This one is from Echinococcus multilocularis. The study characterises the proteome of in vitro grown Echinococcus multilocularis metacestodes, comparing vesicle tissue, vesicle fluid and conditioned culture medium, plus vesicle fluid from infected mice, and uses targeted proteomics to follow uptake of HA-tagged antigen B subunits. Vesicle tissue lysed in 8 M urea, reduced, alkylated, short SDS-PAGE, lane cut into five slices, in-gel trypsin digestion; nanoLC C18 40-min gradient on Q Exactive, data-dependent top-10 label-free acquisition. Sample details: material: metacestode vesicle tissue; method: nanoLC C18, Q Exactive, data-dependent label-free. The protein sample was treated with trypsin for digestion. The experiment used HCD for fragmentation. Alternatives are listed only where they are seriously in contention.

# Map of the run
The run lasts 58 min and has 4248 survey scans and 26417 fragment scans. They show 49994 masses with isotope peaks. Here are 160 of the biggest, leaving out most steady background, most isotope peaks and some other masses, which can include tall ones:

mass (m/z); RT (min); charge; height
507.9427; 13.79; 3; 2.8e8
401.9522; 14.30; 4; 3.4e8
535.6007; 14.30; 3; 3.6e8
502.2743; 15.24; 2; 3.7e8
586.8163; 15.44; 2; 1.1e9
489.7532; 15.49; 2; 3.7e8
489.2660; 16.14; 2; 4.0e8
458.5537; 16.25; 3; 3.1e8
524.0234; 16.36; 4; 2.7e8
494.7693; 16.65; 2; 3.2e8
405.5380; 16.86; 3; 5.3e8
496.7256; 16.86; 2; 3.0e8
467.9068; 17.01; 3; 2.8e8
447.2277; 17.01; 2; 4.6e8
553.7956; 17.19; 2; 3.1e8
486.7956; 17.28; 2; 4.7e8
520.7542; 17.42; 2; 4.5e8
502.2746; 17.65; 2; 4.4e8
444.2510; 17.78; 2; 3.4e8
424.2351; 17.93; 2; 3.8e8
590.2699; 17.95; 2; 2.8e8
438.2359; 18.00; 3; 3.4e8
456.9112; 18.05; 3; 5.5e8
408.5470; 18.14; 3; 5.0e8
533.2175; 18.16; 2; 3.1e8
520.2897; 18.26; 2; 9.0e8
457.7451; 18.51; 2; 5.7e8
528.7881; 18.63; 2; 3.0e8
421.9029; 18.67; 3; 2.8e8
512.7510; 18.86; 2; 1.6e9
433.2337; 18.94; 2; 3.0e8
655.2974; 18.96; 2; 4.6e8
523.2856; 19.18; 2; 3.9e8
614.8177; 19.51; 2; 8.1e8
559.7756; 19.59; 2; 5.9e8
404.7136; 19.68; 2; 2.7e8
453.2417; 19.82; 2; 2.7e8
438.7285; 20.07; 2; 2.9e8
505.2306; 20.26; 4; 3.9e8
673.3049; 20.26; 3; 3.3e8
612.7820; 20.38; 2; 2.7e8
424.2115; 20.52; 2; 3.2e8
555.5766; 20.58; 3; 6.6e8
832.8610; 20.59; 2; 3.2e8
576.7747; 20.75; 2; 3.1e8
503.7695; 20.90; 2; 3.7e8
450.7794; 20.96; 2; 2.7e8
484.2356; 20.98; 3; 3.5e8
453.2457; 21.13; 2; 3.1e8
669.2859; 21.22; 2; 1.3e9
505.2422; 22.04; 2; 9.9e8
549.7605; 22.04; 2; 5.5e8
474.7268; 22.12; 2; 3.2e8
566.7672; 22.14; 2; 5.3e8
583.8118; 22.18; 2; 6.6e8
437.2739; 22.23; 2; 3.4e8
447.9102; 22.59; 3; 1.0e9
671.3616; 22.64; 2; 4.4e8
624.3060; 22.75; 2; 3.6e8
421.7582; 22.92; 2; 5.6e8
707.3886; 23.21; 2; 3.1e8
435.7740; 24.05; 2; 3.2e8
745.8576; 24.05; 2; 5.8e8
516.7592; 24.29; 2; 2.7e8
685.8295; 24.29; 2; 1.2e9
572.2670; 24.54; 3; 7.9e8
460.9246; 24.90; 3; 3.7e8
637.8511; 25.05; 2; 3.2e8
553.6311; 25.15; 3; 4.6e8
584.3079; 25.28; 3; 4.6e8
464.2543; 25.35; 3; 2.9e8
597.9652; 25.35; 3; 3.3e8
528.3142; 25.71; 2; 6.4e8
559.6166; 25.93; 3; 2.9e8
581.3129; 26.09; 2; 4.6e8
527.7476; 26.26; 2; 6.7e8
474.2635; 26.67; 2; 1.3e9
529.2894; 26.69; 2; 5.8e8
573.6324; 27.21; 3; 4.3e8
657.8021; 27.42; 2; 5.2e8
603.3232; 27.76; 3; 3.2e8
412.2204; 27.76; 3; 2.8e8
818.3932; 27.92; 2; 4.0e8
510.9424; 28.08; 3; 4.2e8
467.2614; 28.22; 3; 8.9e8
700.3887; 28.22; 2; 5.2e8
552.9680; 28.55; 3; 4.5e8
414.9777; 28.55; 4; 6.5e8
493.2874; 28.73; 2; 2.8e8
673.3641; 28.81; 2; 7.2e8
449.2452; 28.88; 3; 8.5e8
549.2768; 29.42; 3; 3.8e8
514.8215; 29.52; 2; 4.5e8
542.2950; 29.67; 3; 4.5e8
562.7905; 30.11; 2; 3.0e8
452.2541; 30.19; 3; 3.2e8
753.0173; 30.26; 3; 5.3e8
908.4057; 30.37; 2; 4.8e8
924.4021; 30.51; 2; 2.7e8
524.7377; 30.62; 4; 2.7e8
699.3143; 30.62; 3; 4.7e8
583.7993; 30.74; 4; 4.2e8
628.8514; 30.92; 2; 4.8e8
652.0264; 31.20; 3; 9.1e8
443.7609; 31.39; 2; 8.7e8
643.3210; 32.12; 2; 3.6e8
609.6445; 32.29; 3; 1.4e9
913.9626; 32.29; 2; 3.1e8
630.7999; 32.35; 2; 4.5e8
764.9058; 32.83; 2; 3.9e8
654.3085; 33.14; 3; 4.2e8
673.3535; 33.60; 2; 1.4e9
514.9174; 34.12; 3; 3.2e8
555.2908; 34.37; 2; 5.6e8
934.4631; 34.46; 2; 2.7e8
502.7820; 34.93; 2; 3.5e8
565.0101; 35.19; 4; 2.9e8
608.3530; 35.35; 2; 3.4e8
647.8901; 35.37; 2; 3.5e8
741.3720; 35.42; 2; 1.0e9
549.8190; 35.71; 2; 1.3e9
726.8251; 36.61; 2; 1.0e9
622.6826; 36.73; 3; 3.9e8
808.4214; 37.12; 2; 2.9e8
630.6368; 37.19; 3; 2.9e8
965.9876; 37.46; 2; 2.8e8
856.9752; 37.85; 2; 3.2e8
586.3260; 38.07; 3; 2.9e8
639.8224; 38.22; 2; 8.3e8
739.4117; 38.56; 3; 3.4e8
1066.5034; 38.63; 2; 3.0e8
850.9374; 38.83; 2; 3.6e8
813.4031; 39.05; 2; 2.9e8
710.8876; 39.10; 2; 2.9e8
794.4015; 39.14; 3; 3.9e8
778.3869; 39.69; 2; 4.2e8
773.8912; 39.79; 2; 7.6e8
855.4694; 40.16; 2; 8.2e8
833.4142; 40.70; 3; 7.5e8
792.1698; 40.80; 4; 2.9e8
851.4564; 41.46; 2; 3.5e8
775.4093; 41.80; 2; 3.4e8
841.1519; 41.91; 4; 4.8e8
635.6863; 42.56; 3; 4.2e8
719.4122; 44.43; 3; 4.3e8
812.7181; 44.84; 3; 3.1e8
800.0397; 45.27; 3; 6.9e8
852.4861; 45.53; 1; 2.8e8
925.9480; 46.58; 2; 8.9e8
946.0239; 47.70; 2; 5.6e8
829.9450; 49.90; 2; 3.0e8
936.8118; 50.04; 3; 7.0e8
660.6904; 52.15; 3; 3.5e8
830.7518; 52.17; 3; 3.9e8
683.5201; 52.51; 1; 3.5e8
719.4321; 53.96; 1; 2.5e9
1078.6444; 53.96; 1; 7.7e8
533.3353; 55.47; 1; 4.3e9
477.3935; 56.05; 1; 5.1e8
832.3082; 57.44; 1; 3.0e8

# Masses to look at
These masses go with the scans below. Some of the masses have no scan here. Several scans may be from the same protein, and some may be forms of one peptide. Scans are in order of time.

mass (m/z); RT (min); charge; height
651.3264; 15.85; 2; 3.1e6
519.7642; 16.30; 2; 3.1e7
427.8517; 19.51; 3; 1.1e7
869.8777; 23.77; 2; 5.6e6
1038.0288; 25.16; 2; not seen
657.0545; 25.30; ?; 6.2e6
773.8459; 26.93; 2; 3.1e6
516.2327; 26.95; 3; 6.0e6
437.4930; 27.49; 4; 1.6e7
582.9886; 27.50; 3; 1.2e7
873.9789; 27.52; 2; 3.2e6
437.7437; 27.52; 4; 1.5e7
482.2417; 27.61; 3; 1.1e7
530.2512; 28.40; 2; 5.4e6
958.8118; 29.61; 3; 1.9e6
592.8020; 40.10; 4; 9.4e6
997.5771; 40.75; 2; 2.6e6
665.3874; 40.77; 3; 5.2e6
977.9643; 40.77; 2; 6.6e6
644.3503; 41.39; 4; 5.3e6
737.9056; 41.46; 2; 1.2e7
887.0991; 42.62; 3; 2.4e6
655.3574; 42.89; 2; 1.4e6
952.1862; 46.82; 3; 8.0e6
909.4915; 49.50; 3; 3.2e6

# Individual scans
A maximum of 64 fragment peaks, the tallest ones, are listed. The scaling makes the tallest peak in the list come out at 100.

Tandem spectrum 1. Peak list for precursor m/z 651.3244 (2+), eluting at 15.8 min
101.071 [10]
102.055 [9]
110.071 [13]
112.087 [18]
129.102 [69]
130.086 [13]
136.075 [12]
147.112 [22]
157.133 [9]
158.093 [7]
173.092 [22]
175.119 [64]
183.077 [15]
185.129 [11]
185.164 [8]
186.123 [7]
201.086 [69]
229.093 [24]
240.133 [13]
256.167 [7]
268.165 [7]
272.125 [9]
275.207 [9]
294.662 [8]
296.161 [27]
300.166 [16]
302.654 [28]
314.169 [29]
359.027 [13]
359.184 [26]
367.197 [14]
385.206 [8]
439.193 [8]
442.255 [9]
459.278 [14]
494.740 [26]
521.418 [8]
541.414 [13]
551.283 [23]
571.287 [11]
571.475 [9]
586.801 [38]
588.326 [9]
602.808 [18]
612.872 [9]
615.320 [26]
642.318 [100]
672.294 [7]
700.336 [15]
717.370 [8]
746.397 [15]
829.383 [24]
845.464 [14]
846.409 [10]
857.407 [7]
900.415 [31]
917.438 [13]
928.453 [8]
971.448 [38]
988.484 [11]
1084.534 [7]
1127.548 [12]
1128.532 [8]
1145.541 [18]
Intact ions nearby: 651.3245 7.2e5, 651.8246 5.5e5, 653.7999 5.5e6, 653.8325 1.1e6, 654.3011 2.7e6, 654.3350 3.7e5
Ion assignments: no assignments
Possible peptides: unknown

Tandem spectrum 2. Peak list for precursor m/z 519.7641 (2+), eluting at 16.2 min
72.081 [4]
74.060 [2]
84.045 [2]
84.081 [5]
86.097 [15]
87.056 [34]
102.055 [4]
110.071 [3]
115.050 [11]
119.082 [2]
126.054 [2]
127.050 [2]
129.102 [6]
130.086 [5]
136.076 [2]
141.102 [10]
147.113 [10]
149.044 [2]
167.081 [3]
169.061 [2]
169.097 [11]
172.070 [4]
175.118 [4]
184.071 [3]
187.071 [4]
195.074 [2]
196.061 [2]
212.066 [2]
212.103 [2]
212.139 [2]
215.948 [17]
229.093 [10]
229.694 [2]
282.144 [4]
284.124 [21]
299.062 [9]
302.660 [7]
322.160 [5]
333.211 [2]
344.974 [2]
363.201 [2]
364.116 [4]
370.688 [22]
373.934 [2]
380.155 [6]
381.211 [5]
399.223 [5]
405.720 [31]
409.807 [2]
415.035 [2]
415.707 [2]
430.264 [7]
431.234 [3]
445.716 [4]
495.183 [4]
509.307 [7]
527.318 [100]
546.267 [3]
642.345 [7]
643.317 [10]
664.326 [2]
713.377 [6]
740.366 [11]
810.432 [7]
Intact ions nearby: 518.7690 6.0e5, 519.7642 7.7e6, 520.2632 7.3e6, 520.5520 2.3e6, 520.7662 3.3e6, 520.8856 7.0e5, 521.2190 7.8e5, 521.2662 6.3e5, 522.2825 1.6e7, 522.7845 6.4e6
Ion assignments: y1 (147.113), y3 (333.211), y4 (430.264), y5 (527.318), y6 (642.345), y7 (713.377), y8 (810.432), y8++ (405.720), b2 (115.050), b3 (229.093), y1-H2O (129.102), y1-NH3 (130.086), y5-H2O (509.307), b3-NH3 (212.066), b5-NH3 (380.155), b6-NH3 (495.183), a2 (87.056), int. PA-CO (141.102), int. PA (169.097), int. GN (172.070), int. AD (187.071), int. NP (212.103), int. PPS (282.144), int. PAD (284.124), int. PPSV (381.211), imm(V) (72.081), imm(K-NH3) (84.081)
Possible peptides:
1. GGNPADPPSVK [99%]
From: Lysosomal Pro X carboxypeptidase (EmuJ_000456150, A0A068Y564)

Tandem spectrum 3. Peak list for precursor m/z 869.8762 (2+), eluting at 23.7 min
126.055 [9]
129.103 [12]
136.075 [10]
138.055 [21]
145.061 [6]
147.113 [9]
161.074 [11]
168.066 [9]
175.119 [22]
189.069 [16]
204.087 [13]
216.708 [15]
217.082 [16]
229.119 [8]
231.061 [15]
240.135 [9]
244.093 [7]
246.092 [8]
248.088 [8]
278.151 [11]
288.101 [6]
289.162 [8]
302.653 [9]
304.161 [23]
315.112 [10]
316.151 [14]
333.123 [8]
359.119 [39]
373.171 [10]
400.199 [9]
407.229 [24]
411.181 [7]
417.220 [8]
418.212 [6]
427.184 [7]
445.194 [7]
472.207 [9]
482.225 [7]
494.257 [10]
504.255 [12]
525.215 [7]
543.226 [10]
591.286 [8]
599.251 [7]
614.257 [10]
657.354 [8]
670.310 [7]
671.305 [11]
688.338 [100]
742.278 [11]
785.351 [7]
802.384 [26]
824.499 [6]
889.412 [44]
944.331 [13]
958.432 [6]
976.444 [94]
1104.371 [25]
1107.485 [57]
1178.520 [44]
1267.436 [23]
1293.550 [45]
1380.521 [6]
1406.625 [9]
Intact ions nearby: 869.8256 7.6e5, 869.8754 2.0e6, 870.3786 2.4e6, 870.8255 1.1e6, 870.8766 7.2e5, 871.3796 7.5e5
Ion assignments: y1 (175.119), y2 (289.162), y3 (417.220), y4 (504.255), y5 (591.286), y6 (688.338), y7 (802.384), y8 (889.412), y9 (976.444), y10 (1107.485), y11 (1178.520), y12 (1293.550), y13 (1406.625), b2 (189.069), b3 (246.092), b4 (333.123), y6-NH3 (671.305), y7-NH3 (785.351), y9-H2O (958.432), b4-H2O (315.112), b6-H2O (543.226), b7-H2O (614.257), a2 (161.074), int. GS (145.061), int. LD (229.119), int. SLD (316.151), int. GSLD (373.171)
Possible peptides:
1. GMGSLDAMSSNPSSQNR [99%]
From: Inosine-5'-monophosphate dehydrogenase (EmuJ_000120200, A0A087VYN7)

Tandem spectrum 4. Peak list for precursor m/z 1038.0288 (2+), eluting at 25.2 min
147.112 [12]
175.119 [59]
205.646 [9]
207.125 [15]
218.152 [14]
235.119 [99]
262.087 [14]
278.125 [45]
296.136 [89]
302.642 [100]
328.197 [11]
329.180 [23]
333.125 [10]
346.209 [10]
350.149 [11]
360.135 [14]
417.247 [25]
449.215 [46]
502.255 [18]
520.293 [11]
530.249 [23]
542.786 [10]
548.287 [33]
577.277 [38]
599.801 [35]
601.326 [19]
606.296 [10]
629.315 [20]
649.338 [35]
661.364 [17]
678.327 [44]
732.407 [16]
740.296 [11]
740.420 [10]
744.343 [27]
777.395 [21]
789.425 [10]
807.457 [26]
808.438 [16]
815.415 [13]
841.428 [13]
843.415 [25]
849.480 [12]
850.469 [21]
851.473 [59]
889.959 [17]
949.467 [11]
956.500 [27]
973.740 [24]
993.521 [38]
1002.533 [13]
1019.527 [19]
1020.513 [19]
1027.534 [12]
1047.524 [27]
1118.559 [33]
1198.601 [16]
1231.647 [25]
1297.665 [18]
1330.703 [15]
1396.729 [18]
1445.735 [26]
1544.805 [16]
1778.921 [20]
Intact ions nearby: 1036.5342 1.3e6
Ion assignments: y1 (147.112), y2 (218.152), y3 (346.209), y4 (417.247), y5 (577.277), y6 (678.327), y7 (777.395), y10 (1047.524), y11 (1118.559), y12 (1231.647), y13 (1330.703), y14 (1445.735), y15 (1544.805), y16++ (841.428), y17 (1778.921), y17++ (889.959), b3 (296.136), b5 (530.249), b6 (629.315), b7 (744.343), b8 (843.415), b9 (956.500), b10 (1027.534), b11++ (542.786), b12 (1198.601), b12++ (599.801), b13 (1297.665), b13++ (649.338), b14 (1396.729), y3-H2O (328.197), y3-NH3 (329.180), b3-H2O (278.125), a5 (502.255), a8 (815.415), int. HP-CO (207.125), int. HP (235.119), int. TC[+57.0215] (262.087), int. TC[+57.0215]A (333.125), int. C[+57.0215]AQ (360.135), int. PHVD (449.215), int. PHVDV (548.287), int. PHVDVI (661.364)
Possible peptides:
1. SAHPHVDVIAGNVVTC[+57.0215]AQAK isolated at M+1 [99%]
From: Inosine-5'-monophosphate dehydrogenase (EmuJ_000120200, A0A087VYN7)

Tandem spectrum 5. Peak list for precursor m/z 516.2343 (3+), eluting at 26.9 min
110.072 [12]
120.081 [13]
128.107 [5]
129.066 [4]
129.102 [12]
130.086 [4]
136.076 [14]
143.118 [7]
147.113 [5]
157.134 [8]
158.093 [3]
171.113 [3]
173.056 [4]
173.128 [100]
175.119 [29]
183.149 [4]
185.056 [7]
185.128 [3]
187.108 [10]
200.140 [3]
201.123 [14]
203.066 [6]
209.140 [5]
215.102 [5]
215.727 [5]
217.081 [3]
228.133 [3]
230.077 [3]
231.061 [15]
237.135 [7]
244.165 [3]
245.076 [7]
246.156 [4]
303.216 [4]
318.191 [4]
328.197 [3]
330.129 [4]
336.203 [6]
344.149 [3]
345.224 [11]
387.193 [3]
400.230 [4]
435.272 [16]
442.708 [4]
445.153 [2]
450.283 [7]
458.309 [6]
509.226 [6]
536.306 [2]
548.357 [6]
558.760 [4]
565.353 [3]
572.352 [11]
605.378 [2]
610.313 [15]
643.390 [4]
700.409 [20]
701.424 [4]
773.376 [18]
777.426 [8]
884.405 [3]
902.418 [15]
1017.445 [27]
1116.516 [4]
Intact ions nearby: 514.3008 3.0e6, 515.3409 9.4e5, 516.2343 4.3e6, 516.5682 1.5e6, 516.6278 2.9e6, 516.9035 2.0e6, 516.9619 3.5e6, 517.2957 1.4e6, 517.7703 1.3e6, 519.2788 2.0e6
Ion assignments: y1 (175.119), y2 (303.216), y3 (450.283), y4 (610.313), y5 (773.376), y5++ (387.193), y6 (902.418), y7 (1017.445), y7++ (509.226), y8 (1116.516), y8++ (558.760), b2 (201.123), y1-NH3 (158.093), y6-H2O (884.405), y6-H2O++ (442.708), a2 (173.128), int. DV-CO (187.108), int. DD-CO (203.066), int. DV (215.102), int. DE-CO (217.081), int. DD (231.061), int. DE (245.076), int. DDV (330.129), int. DDVD (445.153), imm(F) (120.081), imm(Y) (136.076)
Possible peptides:
1. SLDDVDEYC[+57.0215]FKR [99%]
From: Lysosomal Pro X carboxypeptidase (EmuJ_000456150, A0A068Y564)
Probable second peptide in the scan: HVVVIGDGAGANIVAR/3 at m/z 516.63, with b2 (237.135), y2 (246.156), b3 (336.203), y3 (345.224), b4 (435.272), y4 (458.309), b5 (548.357), y5 (572.352), b6 (605.378), y6 (643.390), y7 (700.409), b8 (777.426)

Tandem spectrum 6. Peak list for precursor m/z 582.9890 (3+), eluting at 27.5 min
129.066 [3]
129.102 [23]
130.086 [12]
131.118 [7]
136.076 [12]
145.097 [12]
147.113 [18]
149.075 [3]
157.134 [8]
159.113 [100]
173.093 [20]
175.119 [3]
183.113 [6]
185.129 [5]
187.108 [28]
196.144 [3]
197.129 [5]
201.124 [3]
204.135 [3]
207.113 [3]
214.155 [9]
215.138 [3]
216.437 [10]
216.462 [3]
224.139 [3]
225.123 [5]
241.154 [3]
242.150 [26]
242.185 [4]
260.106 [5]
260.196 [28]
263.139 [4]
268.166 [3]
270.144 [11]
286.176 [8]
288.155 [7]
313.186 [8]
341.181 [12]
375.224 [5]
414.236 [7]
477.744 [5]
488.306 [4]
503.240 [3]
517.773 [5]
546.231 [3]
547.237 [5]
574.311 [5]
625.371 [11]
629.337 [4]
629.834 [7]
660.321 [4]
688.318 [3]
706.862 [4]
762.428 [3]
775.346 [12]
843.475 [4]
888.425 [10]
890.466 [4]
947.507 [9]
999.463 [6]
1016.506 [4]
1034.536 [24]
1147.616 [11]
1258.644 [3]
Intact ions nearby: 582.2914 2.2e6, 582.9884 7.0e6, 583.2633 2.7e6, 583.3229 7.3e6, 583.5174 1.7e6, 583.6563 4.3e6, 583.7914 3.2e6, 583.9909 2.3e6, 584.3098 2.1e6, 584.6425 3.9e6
Ion assignments: y1 (147.113), y2 (260.196), y3 (375.224), y4 (488.306), y5 (625.371), y5++ (313.186), y6 (762.428), y9 (947.507), y10 (1034.536), y10++ (517.773), y11 (1147.616), y11++ (574.311), b2 (187.108), b3 (288.155), y1-H2O (129.102), y1-NH3 (130.086), y2-H2O (242.185), y12-NH3 (1258.644), y12-H2O++ (629.337), y12-NH3++ (629.834), b3-H2O (270.144), b4-H2O (341.181), a2 (159.113), int. GA (129.066), int. TA-CO (145.097), int. AL-CO (157.134), int. TA (173.093), int. VT-H2O (183.113), int. AL (185.129), int. VT (201.124), int. LQ-CO (214.155), int. LQ (242.150), int. TAL-H2O (268.166), int. TAL (286.176), int. TALQ (414.236)
Possible peptides:
1. SVTALQISGGAHHLDLK [99%]
From: Lysosomal Pro X carboxypeptidase (EmuJ_000456150, A0A068Y564)

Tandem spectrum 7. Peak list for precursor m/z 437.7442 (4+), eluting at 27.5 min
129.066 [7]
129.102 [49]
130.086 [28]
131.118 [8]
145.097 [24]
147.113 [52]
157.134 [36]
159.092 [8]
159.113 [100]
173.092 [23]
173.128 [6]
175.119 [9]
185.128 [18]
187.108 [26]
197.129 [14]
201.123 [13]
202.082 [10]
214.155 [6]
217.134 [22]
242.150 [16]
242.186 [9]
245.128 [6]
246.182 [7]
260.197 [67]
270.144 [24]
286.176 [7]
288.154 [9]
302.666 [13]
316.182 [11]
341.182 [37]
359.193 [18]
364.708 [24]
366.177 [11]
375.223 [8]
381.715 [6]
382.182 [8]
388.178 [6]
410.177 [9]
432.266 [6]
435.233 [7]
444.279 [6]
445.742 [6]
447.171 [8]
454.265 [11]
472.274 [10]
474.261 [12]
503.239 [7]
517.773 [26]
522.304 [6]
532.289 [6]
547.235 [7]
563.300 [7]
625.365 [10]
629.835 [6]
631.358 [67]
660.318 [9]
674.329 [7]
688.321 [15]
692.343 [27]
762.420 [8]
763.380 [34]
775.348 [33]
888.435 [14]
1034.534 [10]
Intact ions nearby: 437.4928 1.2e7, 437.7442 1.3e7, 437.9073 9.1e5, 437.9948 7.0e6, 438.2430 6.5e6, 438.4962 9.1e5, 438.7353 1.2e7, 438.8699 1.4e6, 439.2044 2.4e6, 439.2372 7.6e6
Ion assignments: y1 (147.113), y2 (260.197), y3 (375.223), y5 (625.365), y6 (762.420), y6++ (381.715), y8++ (445.742), y9++ (474.261), y10 (1034.534), y10++ (517.773), b2 (187.108), b3 (288.154), b4 (359.193), b5 (472.274), y1-H2O (129.102), y1-NH3 (130.086), y2-H2O (242.186), y12-NH3++ (629.835), b3-H2O (270.144), b4-H2O (341.182), b5-H2O (454.265), a2 (159.113), a5 (444.279), int. GA (129.066), int. TA-CO (145.097), int. AL-CO (157.134), int. TA (173.092), int. VT-CO (173.128), int. AL (185.128), int. VT (201.123), int. SGG (202.082), int. LQ-CO (214.155), int. LQ (242.150), int. TAL (286.176), int. HLD (366.177), int. HHLD (503.239)
Possible peptides:
1. SVTALQISGGAHHLDLK isolated at M+1 [99%]
From: Lysosomal Pro X carboxypeptidase (EmuJ_000456150, A0A068Y564)

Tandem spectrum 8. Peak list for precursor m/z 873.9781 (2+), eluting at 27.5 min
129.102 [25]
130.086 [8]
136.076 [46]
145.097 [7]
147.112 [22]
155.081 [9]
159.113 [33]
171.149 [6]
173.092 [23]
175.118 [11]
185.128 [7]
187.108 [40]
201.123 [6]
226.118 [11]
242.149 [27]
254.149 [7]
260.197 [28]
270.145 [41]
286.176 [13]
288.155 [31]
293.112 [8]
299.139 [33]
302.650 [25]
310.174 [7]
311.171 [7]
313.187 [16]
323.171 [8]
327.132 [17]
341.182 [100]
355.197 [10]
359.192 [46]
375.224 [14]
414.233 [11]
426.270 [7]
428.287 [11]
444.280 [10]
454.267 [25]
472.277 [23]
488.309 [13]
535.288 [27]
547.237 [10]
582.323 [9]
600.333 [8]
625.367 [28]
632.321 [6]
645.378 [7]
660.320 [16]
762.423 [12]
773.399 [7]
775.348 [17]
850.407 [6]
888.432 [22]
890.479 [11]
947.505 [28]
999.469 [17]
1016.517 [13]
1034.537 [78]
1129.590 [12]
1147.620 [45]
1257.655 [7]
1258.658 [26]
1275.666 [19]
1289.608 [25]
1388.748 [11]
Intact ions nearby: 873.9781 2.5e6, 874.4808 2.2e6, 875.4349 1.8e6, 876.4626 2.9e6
Same neutral mass as scan 6, at another charge and at about the same time. Shared peaks include that scan's y2, y3, y4, y5, y6, y9, y10 and y11.
Ion assignments: y1 (147.112), y2 (260.197), y3 (375.224), y4 (488.309), y5 (625.367), y6 (762.423), y8 (890.479), y9 (947.505), y10 (1034.537), y11 (1147.620), b2 (187.108), b3 (288.155), b4 (359.192), b5 (472.277), b6 (600.333), y1-H2O (129.102), y1-NH3 (130.086), y10-H2O (1016.517), y12-NH3 (1258.658), b3-H2O (270.145), b4-H2O (341.182), b5-H2O (454.267), b6-H2O (582.323), a2 (159.113), a5 (444.280), int. TA-CO (145.097), int. TA-H2O (155.081), int. TA (173.092), int. AL (185.128), int. VT (201.123), int. LQ (242.149), int. TAL (286.176), int. ALQ (313.187), int. TALQ (414.233), int. ALQI (426.270)
Possible peptides:
1. SVTALQISGGAHHLDLK [99%]
From: Lysosomal Pro X carboxypeptidase (EmuJ_000456150, A0A068Y564)

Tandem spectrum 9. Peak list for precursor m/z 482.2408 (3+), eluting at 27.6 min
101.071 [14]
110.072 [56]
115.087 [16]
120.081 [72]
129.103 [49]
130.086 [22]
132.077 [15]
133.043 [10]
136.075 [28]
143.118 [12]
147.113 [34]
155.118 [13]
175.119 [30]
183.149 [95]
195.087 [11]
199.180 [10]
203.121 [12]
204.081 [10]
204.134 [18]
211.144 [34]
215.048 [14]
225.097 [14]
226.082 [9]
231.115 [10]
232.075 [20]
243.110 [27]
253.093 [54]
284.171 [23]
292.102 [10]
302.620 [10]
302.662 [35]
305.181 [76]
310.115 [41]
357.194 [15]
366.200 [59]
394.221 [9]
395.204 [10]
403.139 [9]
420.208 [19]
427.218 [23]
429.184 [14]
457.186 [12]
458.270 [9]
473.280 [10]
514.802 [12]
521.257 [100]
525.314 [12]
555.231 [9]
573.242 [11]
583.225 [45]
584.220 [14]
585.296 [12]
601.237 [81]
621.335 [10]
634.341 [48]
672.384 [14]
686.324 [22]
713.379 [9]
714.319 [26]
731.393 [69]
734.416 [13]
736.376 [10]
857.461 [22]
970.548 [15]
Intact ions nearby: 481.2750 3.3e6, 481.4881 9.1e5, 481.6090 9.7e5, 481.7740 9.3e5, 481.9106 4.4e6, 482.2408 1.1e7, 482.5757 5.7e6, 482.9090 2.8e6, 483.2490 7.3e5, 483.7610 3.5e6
Ion assignments: y1 (147.113), y2 (204.134), y3 (305.181), y4 (420.208), y5 (521.257), y6 (634.341), y7 (731.393), y7++ (366.200), b2 (253.093), b3 (310.115), b4 (457.186), b6 (601.237), b7 (714.319), y1-H2O (129.103), y1-NH3 (130.086), y7-H2O (713.379), y7-H2O++ (357.194), b3-H2O (292.102), b6-H2O (583.225), a2 (225.097), a4 (429.184), a6 (573.242), a7 (686.324), int. IP-CO (183.149), int. HG (195.087), int. IP (211.144), int. PITD (427.218), imm(H) (110.072), imm(F) (120.081)
Possible peptides:
1. DHGFSGIPITDTGK [99%]
From: Inosine-5'-monophosphate dehydrogenase (EmuJ_000120200, A0A087VYN7)

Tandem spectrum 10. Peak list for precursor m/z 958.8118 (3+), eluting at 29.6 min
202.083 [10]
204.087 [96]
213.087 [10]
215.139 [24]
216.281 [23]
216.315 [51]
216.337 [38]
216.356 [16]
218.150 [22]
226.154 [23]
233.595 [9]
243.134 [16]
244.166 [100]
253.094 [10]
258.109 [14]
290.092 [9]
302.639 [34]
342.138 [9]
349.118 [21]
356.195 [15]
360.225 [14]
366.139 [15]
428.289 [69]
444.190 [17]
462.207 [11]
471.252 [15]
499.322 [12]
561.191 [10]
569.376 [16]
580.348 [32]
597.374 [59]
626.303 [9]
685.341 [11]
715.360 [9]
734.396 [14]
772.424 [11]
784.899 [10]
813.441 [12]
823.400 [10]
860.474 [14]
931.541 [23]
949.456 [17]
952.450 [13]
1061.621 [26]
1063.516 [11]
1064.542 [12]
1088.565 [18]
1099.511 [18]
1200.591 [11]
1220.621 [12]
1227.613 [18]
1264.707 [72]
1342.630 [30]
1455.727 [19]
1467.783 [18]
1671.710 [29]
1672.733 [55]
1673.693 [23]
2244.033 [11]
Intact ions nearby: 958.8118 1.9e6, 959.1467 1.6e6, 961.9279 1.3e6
Ion assignments: no assignments
Possible peptides: no reliable match

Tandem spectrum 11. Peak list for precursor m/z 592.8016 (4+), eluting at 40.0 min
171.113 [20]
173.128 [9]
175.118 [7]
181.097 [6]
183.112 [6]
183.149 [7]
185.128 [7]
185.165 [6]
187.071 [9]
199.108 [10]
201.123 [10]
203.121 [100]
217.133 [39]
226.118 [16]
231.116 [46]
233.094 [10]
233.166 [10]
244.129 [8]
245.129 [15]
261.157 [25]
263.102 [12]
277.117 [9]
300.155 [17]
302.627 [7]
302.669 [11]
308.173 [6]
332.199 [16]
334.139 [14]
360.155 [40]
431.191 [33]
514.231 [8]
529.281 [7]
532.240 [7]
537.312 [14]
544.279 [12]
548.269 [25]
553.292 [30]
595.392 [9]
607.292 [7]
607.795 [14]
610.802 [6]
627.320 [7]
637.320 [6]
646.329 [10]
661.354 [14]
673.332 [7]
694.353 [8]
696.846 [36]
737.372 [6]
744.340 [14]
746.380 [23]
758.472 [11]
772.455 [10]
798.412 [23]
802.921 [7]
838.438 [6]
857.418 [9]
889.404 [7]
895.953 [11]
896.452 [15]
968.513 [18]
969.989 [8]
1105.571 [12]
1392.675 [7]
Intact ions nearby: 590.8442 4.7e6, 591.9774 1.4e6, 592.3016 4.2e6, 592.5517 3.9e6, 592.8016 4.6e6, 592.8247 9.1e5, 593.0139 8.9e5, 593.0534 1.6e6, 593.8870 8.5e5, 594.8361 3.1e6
Ion assignments: y2 (261.157), y3 (332.199), y5 (548.269), y6 (661.354), y7 (798.412), y9 (968.513), y10 (1105.571), y10++ (553.292), y11++ (610.802), y12++ (646.329), y13 (1392.675), y13++ (696.846), y14++ (746.380), y15++ (802.921), y16++ (838.438), y17++ (895.953), b2 (231.116), y2-NH3 (244.129), y10-H2O++ (544.279), y12-H2O++ (637.320), y14-H2O++ (737.372), b7-H2O (744.340), b8-H2O (857.418), a2 (203.121), int. GI (171.113), int. VT-CO (173.128), int. TP-H2O (181.097), int. VT-H2O (183.112), int. AL (185.128), int. DA (187.071), int. TP (199.108), int. VT (201.123), int. PF-CO (217.133), int. MT (233.094), int. PF (245.129), int. FD (263.102), int. DAL (300.155), int. HGI (308.173), int. FDA (334.139), int. PFD (360.155), int. PFDA (431.191), y17++ iso1 (896.452)
Possible peptides:
1. VMTPFDALVTADHGIHLSEANK isolated at M+2 [99%]
From: Inosine-5'-monophosphate dehydrogenase (EmuJ_000120200, A0A087VYN7)

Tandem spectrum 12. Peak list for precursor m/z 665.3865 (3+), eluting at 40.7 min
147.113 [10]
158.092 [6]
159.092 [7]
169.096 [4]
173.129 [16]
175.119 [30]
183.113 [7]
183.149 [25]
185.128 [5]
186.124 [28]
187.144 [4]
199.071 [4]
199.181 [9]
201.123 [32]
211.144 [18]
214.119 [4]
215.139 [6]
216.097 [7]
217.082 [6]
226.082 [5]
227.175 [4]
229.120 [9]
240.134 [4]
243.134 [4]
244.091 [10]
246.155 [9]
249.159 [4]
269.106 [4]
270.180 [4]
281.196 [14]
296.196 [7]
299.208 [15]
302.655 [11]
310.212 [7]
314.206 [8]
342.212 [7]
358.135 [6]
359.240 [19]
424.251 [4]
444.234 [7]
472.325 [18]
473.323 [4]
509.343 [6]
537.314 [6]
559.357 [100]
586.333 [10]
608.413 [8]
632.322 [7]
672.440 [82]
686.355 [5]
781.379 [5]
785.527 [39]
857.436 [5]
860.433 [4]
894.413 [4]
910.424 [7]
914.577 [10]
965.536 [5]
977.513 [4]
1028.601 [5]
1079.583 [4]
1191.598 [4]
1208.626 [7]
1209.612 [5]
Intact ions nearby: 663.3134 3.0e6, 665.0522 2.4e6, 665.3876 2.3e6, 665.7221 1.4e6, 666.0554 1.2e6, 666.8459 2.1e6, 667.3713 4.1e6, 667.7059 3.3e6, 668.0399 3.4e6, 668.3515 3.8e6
Ion assignments: y1 (175.119), y2 (246.155), y3 (359.240), y4 (472.325), y5 (559.357), y6 (672.440), y7 (785.527), y8 (914.577), y9 (1028.601), b2 (186.124), b3 (299.208), b5 (509.343), b6 (608.413), b9 (965.536), b10 (1079.583), b11 (1208.626), y1-NH3 (158.092), y3-NH3 (342.212), b2-NH3 (169.096), b3-H2O (281.196), b6-NH3++ (296.196), b11-NH3 (1191.598), int. IS-CO (173.129), int. IS-H2O (183.113), int. LP-CO (183.149), int. IA (185.128), int. LI-CO (199.181), int. IS (201.123), int. LP (211.144), int. VN (214.119), int. EL-CO (215.139), int. NE-CO (216.097), int. NE-H2O (226.082), int. LI (227.175), int. EL (243.134), int. NE (244.091), int. PIV (310.212), int. LIS (314.206), int. NEN (358.135)
Possible peptides:
1. GKLPIVNENNELISIIAR isolated at M+1 [99%]
From: Inosine-5'-monophosphate dehydrogenase (EmuJ_000120200, A0A087VYN7)

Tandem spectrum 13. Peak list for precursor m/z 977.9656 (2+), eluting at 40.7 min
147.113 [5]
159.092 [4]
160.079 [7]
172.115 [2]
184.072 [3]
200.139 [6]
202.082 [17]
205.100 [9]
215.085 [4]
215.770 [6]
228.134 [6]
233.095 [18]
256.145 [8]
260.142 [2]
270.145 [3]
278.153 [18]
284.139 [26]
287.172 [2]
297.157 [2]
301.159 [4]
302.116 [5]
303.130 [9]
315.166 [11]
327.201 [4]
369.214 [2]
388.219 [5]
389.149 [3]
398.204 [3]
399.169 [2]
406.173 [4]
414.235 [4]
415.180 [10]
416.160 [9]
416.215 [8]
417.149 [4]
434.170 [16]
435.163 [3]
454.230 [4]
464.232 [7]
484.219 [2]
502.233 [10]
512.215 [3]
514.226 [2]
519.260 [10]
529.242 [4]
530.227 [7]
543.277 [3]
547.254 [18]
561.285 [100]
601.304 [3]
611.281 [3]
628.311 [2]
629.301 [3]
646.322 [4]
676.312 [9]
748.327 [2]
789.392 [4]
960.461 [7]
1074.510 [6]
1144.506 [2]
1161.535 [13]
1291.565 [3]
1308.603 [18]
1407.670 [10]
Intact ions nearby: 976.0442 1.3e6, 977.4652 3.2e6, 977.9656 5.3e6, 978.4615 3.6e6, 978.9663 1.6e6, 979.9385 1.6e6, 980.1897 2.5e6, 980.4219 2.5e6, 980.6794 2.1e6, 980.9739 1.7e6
Ion assignments: y1 (147.113), y2 (278.153), y3 (464.232), y4 (561.285), y5 (676.312), y6 (789.392), y8 (960.461), y9 (1074.510), y10 (1161.535), y11 (1308.603), y12 (1407.670), b2 (233.095), b4 (434.170), b5 (547.254), b6 (646.322), y2-H2O (260.142), y4-H2O (543.277), y10-NH3 (1144.506), y11-NH3 (1291.565), b2-H2O (215.085), b3-H2O (302.116), b4-H2O (416.160), b5-H2O (529.242), b5-NH3 (530.227), b6-H2O (628.311), b6-NH3 (629.301), a2 (205.100), a4 (406.173), a5 (519.260), int. SN-H2O (184.072), int. NI-CO (200.139), int. SN (202.082), int. NI (228.134), int. PW-CO (256.145), int. PW (284.139), int. SNI-H2O (297.157), int. TSN (303.130), int. SNI (315.166), int. NIV (327.201), int. DPW (399.169), int. SNIV (414.235), int. PWM (415.180), int. TSNI (416.215), imm(W) (159.092)
Possible peptides:
1. MTSNIVFSNGNLDPWMK isolated at M+1 [99%]
From: Lysosomal Pro X carboxypeptidase (EmuJ_000456150, A0A068Y564)

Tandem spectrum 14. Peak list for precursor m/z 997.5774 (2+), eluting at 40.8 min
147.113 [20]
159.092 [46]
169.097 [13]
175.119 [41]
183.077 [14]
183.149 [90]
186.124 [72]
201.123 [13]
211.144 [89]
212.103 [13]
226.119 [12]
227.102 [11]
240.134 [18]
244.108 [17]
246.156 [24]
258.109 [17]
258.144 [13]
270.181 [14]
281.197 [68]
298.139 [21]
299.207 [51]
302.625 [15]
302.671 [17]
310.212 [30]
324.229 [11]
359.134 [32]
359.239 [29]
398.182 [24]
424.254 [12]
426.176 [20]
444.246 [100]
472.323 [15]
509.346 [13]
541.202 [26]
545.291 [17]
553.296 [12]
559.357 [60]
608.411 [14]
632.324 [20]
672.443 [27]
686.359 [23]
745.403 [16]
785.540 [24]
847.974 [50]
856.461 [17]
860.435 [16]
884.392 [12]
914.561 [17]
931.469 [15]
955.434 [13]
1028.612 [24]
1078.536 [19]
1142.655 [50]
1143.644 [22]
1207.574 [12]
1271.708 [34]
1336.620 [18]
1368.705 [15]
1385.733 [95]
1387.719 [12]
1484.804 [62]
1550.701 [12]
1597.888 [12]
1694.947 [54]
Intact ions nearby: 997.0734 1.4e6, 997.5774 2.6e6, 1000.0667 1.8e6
Ion assignments: y1 (175.119), y2 (246.156), y3 (359.239), y4 (472.323), y5 (559.357), y6 (672.443), y8 (914.561), y9 (1028.612), y10 (1142.655), y11 (1271.708), y12 (1385.733), y13 (1484.804), y14 (1597.888), y15 (1694.947), y15++ (847.974), b2 (186.124), b3 (299.207), b5 (509.346), b6 (608.411), y12-NH3 (1368.705), b2-NH3 (169.097), b3-H2O (281.197), int. LP-CO (183.149), int. IS (201.123), int. LP (211.144), int. PIV (310.212), int. LPI (324.229), int. PIVN (424.254), int. PIVNE (553.296)
Possible peptides:
1. GKLPIVNENNELISIIAR isolated at M+1 [99%]
From: Inosine-5'-monophosphate dehydrogenase (EmuJ_000120200, A0A087VYN7)

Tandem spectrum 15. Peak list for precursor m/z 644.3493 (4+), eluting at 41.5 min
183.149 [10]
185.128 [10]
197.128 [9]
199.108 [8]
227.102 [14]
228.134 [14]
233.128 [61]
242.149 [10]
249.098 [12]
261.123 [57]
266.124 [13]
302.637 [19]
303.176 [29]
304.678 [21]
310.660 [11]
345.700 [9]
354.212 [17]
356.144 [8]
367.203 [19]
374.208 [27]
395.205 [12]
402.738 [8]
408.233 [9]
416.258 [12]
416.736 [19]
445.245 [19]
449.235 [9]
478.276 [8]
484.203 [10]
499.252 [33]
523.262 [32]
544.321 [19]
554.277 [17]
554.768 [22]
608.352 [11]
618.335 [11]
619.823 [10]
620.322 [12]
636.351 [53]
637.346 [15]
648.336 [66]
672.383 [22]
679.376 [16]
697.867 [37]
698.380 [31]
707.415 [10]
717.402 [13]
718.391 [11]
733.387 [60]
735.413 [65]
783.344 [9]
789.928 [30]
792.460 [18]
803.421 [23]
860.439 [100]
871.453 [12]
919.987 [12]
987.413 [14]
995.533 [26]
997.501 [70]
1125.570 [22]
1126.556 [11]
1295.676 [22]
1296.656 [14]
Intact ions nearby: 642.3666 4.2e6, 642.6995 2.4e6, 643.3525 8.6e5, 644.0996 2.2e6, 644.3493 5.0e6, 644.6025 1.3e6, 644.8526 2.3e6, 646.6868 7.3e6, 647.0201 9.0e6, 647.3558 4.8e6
Ion assignments: y3 (303.176), y4 (416.258), y5 (544.321), y6 (672.383), y7 (803.421), y8 (860.439), y9 (997.501), y9++ (499.252), y10 (1125.570), y11++ (619.823), y12 (1295.676), y12++ (648.336), y13++ (697.867), y14++ (733.387), y15++ (789.928), y16++ (871.453), y17++ (919.987), b4 (395.205), b5 (523.262), b6 (636.351), b7 (735.413), b8++ (416.736), b9 (995.533), y10-NH3++ (554.768), b6-H2O (618.335), b7-H2O (717.402), b7-NH3 (718.391), a6 (608.352), a7 (707.415), int. LA (185.128), int. VP (197.128), int. AVG (228.134), int. PY-CO (233.128), int. QL (242.149), int. PY (261.123), int. HQ (266.124), int. PYL (374.208), int. PYLA (445.245), int. HQLV (478.276), y11++ iso1 (620.322)
Possible peptides:
1. GSIHQLVPYLAVGLQHGMQQIGAR isolated at M+1 [99%]
From: Inosine-5'-monophosphate dehydrogenase (EmuJ_000120200, A0A087VYN7)

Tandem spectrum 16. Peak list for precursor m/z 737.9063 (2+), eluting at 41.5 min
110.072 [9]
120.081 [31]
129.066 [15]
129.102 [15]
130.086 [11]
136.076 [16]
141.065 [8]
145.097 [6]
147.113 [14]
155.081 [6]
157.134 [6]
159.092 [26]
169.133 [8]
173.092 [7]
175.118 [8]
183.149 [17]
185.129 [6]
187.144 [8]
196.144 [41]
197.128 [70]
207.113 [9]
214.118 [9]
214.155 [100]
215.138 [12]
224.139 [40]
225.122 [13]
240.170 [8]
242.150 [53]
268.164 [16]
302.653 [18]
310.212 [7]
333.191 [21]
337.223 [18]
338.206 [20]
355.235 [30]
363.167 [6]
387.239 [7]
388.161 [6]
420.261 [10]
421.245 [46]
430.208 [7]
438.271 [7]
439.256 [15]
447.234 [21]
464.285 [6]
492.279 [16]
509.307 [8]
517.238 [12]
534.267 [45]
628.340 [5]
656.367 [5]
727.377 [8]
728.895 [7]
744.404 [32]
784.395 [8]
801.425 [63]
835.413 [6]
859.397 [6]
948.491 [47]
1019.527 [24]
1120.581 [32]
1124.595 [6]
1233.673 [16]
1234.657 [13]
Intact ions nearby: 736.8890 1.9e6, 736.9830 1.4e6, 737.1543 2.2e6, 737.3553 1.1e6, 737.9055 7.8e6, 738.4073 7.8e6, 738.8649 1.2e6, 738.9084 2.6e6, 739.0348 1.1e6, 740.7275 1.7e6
Ion assignments: y1 (147.113), y2 (333.191), y3 (447.234), y4 (534.267), y6 (744.404), y7 (801.425), y8 (948.491), y9 (1019.527), y10 (1120.581), y11 (1233.673), b2 (242.150), b3 (355.235), y1-H2O (129.102), y1-NH3 (130.086), y3-NH3 (430.208), y4-NH3 (517.238), y6-NH3 (727.377), y7-NH3 (784.395), b2-H2O (224.139), b2-NH3 (225.122), b3-H2O (337.223), b3-NH3 (338.206), b4-H2O (438.271), b4-NH3 (439.256), b5-H2O (509.307), a2 (214.155), precursor-H2O++ (728.895), int. TA-CO (145.097), int. GP (155.081), int. TA (173.092), int. LT-CO (187.144), int. LT-H2O (197.128), int. LT (215.138), int. GPI (268.164), int. SNW (388.161), imm(F) (120.081), imm(W) (159.092)
Possible peptides:
1. QLLTAFGPISNWK [99%]
From: Lysosomal Pro X carboxypeptidase (EmuJ_000456150, A0A068Y564)

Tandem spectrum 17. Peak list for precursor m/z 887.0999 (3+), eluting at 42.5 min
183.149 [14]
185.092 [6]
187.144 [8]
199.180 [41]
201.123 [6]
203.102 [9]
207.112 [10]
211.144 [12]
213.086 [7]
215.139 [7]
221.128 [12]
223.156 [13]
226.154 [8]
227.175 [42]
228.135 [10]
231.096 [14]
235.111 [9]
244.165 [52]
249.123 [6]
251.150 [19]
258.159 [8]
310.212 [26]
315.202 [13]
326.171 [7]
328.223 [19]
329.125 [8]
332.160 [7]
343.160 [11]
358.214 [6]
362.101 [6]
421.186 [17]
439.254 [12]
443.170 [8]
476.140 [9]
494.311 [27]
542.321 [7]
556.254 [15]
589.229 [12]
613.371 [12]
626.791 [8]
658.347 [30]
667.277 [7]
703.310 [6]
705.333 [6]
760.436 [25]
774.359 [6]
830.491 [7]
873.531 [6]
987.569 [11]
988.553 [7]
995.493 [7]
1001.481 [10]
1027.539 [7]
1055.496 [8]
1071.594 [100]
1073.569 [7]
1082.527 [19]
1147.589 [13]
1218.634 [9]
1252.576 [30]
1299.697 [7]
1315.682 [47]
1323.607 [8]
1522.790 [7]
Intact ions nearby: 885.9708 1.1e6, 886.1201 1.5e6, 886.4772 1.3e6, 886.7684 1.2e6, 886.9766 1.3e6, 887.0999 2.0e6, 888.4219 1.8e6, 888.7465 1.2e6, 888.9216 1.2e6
Ion assignments: no assignments
Possible peptides: unidentified

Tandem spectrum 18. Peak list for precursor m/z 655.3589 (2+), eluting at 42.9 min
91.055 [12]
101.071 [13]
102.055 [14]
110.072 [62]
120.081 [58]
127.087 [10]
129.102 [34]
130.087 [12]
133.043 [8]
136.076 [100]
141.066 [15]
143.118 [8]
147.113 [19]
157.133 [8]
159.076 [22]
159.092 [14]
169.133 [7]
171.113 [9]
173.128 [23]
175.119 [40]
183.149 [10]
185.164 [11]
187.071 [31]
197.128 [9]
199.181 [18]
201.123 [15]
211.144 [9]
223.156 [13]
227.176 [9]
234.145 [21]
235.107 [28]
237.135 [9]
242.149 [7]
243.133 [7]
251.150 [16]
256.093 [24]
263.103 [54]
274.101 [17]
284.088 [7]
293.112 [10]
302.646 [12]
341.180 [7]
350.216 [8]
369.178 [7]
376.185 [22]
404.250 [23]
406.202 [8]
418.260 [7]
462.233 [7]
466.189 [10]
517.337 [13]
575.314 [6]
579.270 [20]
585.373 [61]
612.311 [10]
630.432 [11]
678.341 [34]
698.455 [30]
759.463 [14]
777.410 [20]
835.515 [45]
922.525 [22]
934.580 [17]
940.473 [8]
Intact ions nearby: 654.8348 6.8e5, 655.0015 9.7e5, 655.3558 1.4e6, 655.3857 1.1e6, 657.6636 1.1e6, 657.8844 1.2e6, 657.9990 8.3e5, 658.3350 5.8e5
Ion assignments: y1 (147.113), y2 (234.145), y4 (404.250), y5 (517.337), y7 (759.463), y8 (922.525), b2 (187.071), b3 (274.101), y1-H2O (129.102), y1-NH3 (130.087), b3-H2O (256.093), b4-H2O (369.178), a2 (159.076), imm(E) (102.055), imm(Y) (136.076)
Possible peptides:
1. GESLYELLGISK isolated at M+1 [99%]
From: DnaJ subfamily C B (EmuJ_000993600, A0A068YJ62)

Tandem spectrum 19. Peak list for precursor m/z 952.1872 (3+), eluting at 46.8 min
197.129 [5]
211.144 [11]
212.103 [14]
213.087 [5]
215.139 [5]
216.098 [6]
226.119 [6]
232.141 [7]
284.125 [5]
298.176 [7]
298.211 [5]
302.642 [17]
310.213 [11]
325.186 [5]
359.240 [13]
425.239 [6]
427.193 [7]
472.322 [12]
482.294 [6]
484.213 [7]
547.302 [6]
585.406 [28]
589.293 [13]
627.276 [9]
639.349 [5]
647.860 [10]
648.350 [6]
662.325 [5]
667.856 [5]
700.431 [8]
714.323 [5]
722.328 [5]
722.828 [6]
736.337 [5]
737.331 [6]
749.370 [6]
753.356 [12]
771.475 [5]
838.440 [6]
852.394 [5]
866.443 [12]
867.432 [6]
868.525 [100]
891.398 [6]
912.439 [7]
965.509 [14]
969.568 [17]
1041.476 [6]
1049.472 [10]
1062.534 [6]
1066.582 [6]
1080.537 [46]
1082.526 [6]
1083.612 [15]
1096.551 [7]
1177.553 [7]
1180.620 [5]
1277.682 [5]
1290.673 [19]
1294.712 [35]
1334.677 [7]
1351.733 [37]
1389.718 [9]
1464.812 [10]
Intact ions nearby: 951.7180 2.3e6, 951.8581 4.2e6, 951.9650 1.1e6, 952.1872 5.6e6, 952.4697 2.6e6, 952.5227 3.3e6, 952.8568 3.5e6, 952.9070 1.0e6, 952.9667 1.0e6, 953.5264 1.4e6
Ion assignments: y3 (359.240), y4 (472.322), y5 (585.406), y6 (700.431), y7 (771.475), y8 (868.525), y9 (969.568), y10 (1083.612), y12 (1294.712), y12++ (647.860), y13 (1351.733), y14 (1464.812), b6 (753.356), b7 (866.443), b8 (965.509), b9 (1080.537), b10++ (589.293), b11 (1290.673), b12 (1389.718), y10-NH3 (1066.582), y11-NH3 (1180.620), y12-NH3 (1277.682), y12-NH3++ (639.349), y13-NH3++ (667.856), b6-NH3 (736.337), b9-H2O (1062.534), a7 (838.440), int. PI (211.144), int. PN (212.103), int. DP (213.087), int. NT (216.098), int. PAD (284.125), int. ILA (298.211), int. PIV (310.213), int. IVDP (425.239), int. PNNT (427.193)
Possible peptides:
1. KYEQGFIVDPIVLGPNNTPADILAIR isolated at M+1 [99%]
From: Inosine-5'-monophosphate dehydrogenase (EmuJ_000120200, A0A087VYN7)

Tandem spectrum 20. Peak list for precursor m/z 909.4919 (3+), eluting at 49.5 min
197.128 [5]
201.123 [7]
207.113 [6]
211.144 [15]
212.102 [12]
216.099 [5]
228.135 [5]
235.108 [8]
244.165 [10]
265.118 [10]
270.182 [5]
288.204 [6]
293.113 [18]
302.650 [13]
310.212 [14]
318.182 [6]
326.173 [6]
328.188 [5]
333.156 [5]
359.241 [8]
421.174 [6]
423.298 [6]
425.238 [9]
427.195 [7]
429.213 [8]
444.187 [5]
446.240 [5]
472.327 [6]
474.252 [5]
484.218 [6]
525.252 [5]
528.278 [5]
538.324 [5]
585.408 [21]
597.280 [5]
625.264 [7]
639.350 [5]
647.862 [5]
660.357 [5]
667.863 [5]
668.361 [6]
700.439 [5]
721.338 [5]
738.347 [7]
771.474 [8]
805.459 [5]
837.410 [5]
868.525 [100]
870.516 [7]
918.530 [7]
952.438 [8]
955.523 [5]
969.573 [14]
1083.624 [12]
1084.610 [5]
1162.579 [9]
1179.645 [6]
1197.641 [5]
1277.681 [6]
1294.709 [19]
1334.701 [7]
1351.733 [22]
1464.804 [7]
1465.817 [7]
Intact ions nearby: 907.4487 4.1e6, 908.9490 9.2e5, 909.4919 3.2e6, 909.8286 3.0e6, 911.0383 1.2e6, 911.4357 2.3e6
Ion assignments: y2 (288.204), y3 (359.241), y4 (472.327), y5 (585.408), y6 (700.439), y7 (771.474), y8 (868.525), y9 (969.573), y10 (1083.624), y11 (1197.641), y12 (1294.709), y12++ (647.862), y13 (1351.733), y14 (1464.804), b2 (293.113), b3 (421.174), b5 (625.264), b6 (738.347), b7 (837.410), b8 (952.438), b10 (1162.579), y11-H2O (1179.645), y12-NH3 (1277.681), y12-NH3++ (639.350), y13-NH3 (1334.701), y13-NH3++ (667.863), a2 (265.118), int. PI (211.144), int. PN (212.102), int. NT (216.099), int. VLG (270.182), int. PIV (310.212), int. GFI (318.182), int. DPI (326.173), int. IVD (328.188), int. QGF (333.156), int. PIVL (423.298), int. IVDP (425.238), int. PNNT (427.195), int. QGFI (446.240), y13-NH3++ iso1 (668.361), y14 iso1 (1465.817)
Possible peptides:
1. YEQGFIVDPIVLGPNNTPADILAIR isolated at M+1 [99%]
From: Inosine-5'-monophosphate dehydrogenase (EmuJ_000120200, A0A087VYN7)

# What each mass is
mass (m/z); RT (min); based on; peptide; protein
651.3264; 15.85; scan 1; unassigned; -
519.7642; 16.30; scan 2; GGNPADPPSVK; Lysosomal Pro X carboxypeptidase (A0A068Y564)
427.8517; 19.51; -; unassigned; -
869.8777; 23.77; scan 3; GMGSLDAMSSNPSSQNR; Inosine-5'-monophosphate dehydrogenase (A0A087VYN7)
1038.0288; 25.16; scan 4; SAHPHVDVIAGNVVTC[+57.0215]AQAK isolated at M+1; Inosine-5'-monophosphate dehydrogenase (A0A087VYN7)
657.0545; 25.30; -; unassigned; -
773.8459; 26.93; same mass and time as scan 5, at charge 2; SLDDVDEYC[+57.0215]FKR; Lysosomal Pro X carboxypeptidase (A0A068Y564)
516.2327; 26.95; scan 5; SLDDVDEYC[+57.0215]FKR; Lysosomal Pro X carboxypeptidase (A0A068Y564)
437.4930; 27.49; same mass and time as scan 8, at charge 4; SVTALQISGGAHHLDLK; Lysosomal Pro X carboxypeptidase (A0A068Y564)
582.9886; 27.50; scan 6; SVTALQISGGAHHLDLK; Lysosomal Pro X carboxypeptidase (A0A068Y564)
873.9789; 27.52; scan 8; SVTALQISGGAHHLDLK; Lysosomal Pro X carboxypeptidase (A0A068Y564)
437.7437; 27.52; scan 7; SVTALQISGGAHHLDLK isolated at M+1; Lysosomal Pro X carboxypeptidase (A0A068Y564)
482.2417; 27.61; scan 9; DHGFSGIPITDTGK; Inosine-5'-monophosphate dehydrogenase (A0A087VYN7)
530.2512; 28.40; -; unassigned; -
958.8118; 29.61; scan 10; unassigned; -
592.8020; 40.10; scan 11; VMTPFDALVTADHGIHLSEANK isolated at M+2; Inosine-5'-monophosphate dehydrogenase (A0A087VYN7)
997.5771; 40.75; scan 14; GKLPIVNENNELISIIAR isolated at M+1; Inosine-5'-monophosphate dehydrogenase (A0A087VYN7)
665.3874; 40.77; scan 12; GKLPIVNENNELISIIAR isolated at M+1; Inosine-5'-monophosphate dehydrogenase (A0A087VYN7)
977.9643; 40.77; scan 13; MTSNIVFSNGNLDPWMK isolated at M+1; Lysosomal Pro X carboxypeptidase (A0A068Y564)
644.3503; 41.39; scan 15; GSIHQLVPYLAVGLQHGMQQIGAR isolated at M+1; Inosine-5'-monophosphate dehydrogenase (A0A087VYN7)
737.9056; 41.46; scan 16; QLLTAFGPISNWK; Lysosomal Pro X carboxypeptidase (A0A068Y564)
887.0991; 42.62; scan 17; unassigned; -
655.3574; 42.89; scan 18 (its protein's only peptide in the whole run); GESLYELLGISK isolated at M+1; DnaJ subfamily C B (A0A068YJ62) (rests on one peptide)
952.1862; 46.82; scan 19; KYEQGFIVDPIVLGPNNTPADILAIR isolated at M+1; Inosine-5'-monophosphate dehydrogenase (A0A087VYN7)
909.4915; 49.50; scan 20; YEQGFIVDPIVLGPNNTPADILAIR isolated at M+1; Inosine-5'-monophosphate dehydrogenase (A0A087VYN7)

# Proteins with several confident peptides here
- Scans 2, 5, 6, 7, 8, 13 and 16: 5 peptides of Lysosomal Pro X carboxypeptidase (EmuJ_000456150, A0A068Y564). These scans cover residues 364-375, 384-413 and 423-450 of its 474 residues.
- Scans 3, 4, 9, 11, 12, 14, 15, 19 and 20: 8 peptides of Inosine-5'-monophosphate dehydrogenase (EmuJ_000120200, A0A087VYN7). These scans cover residues 102-127, 129-142, 171-192, 200-217, 285-304, 406-422 and 444-467 of its 519 residues.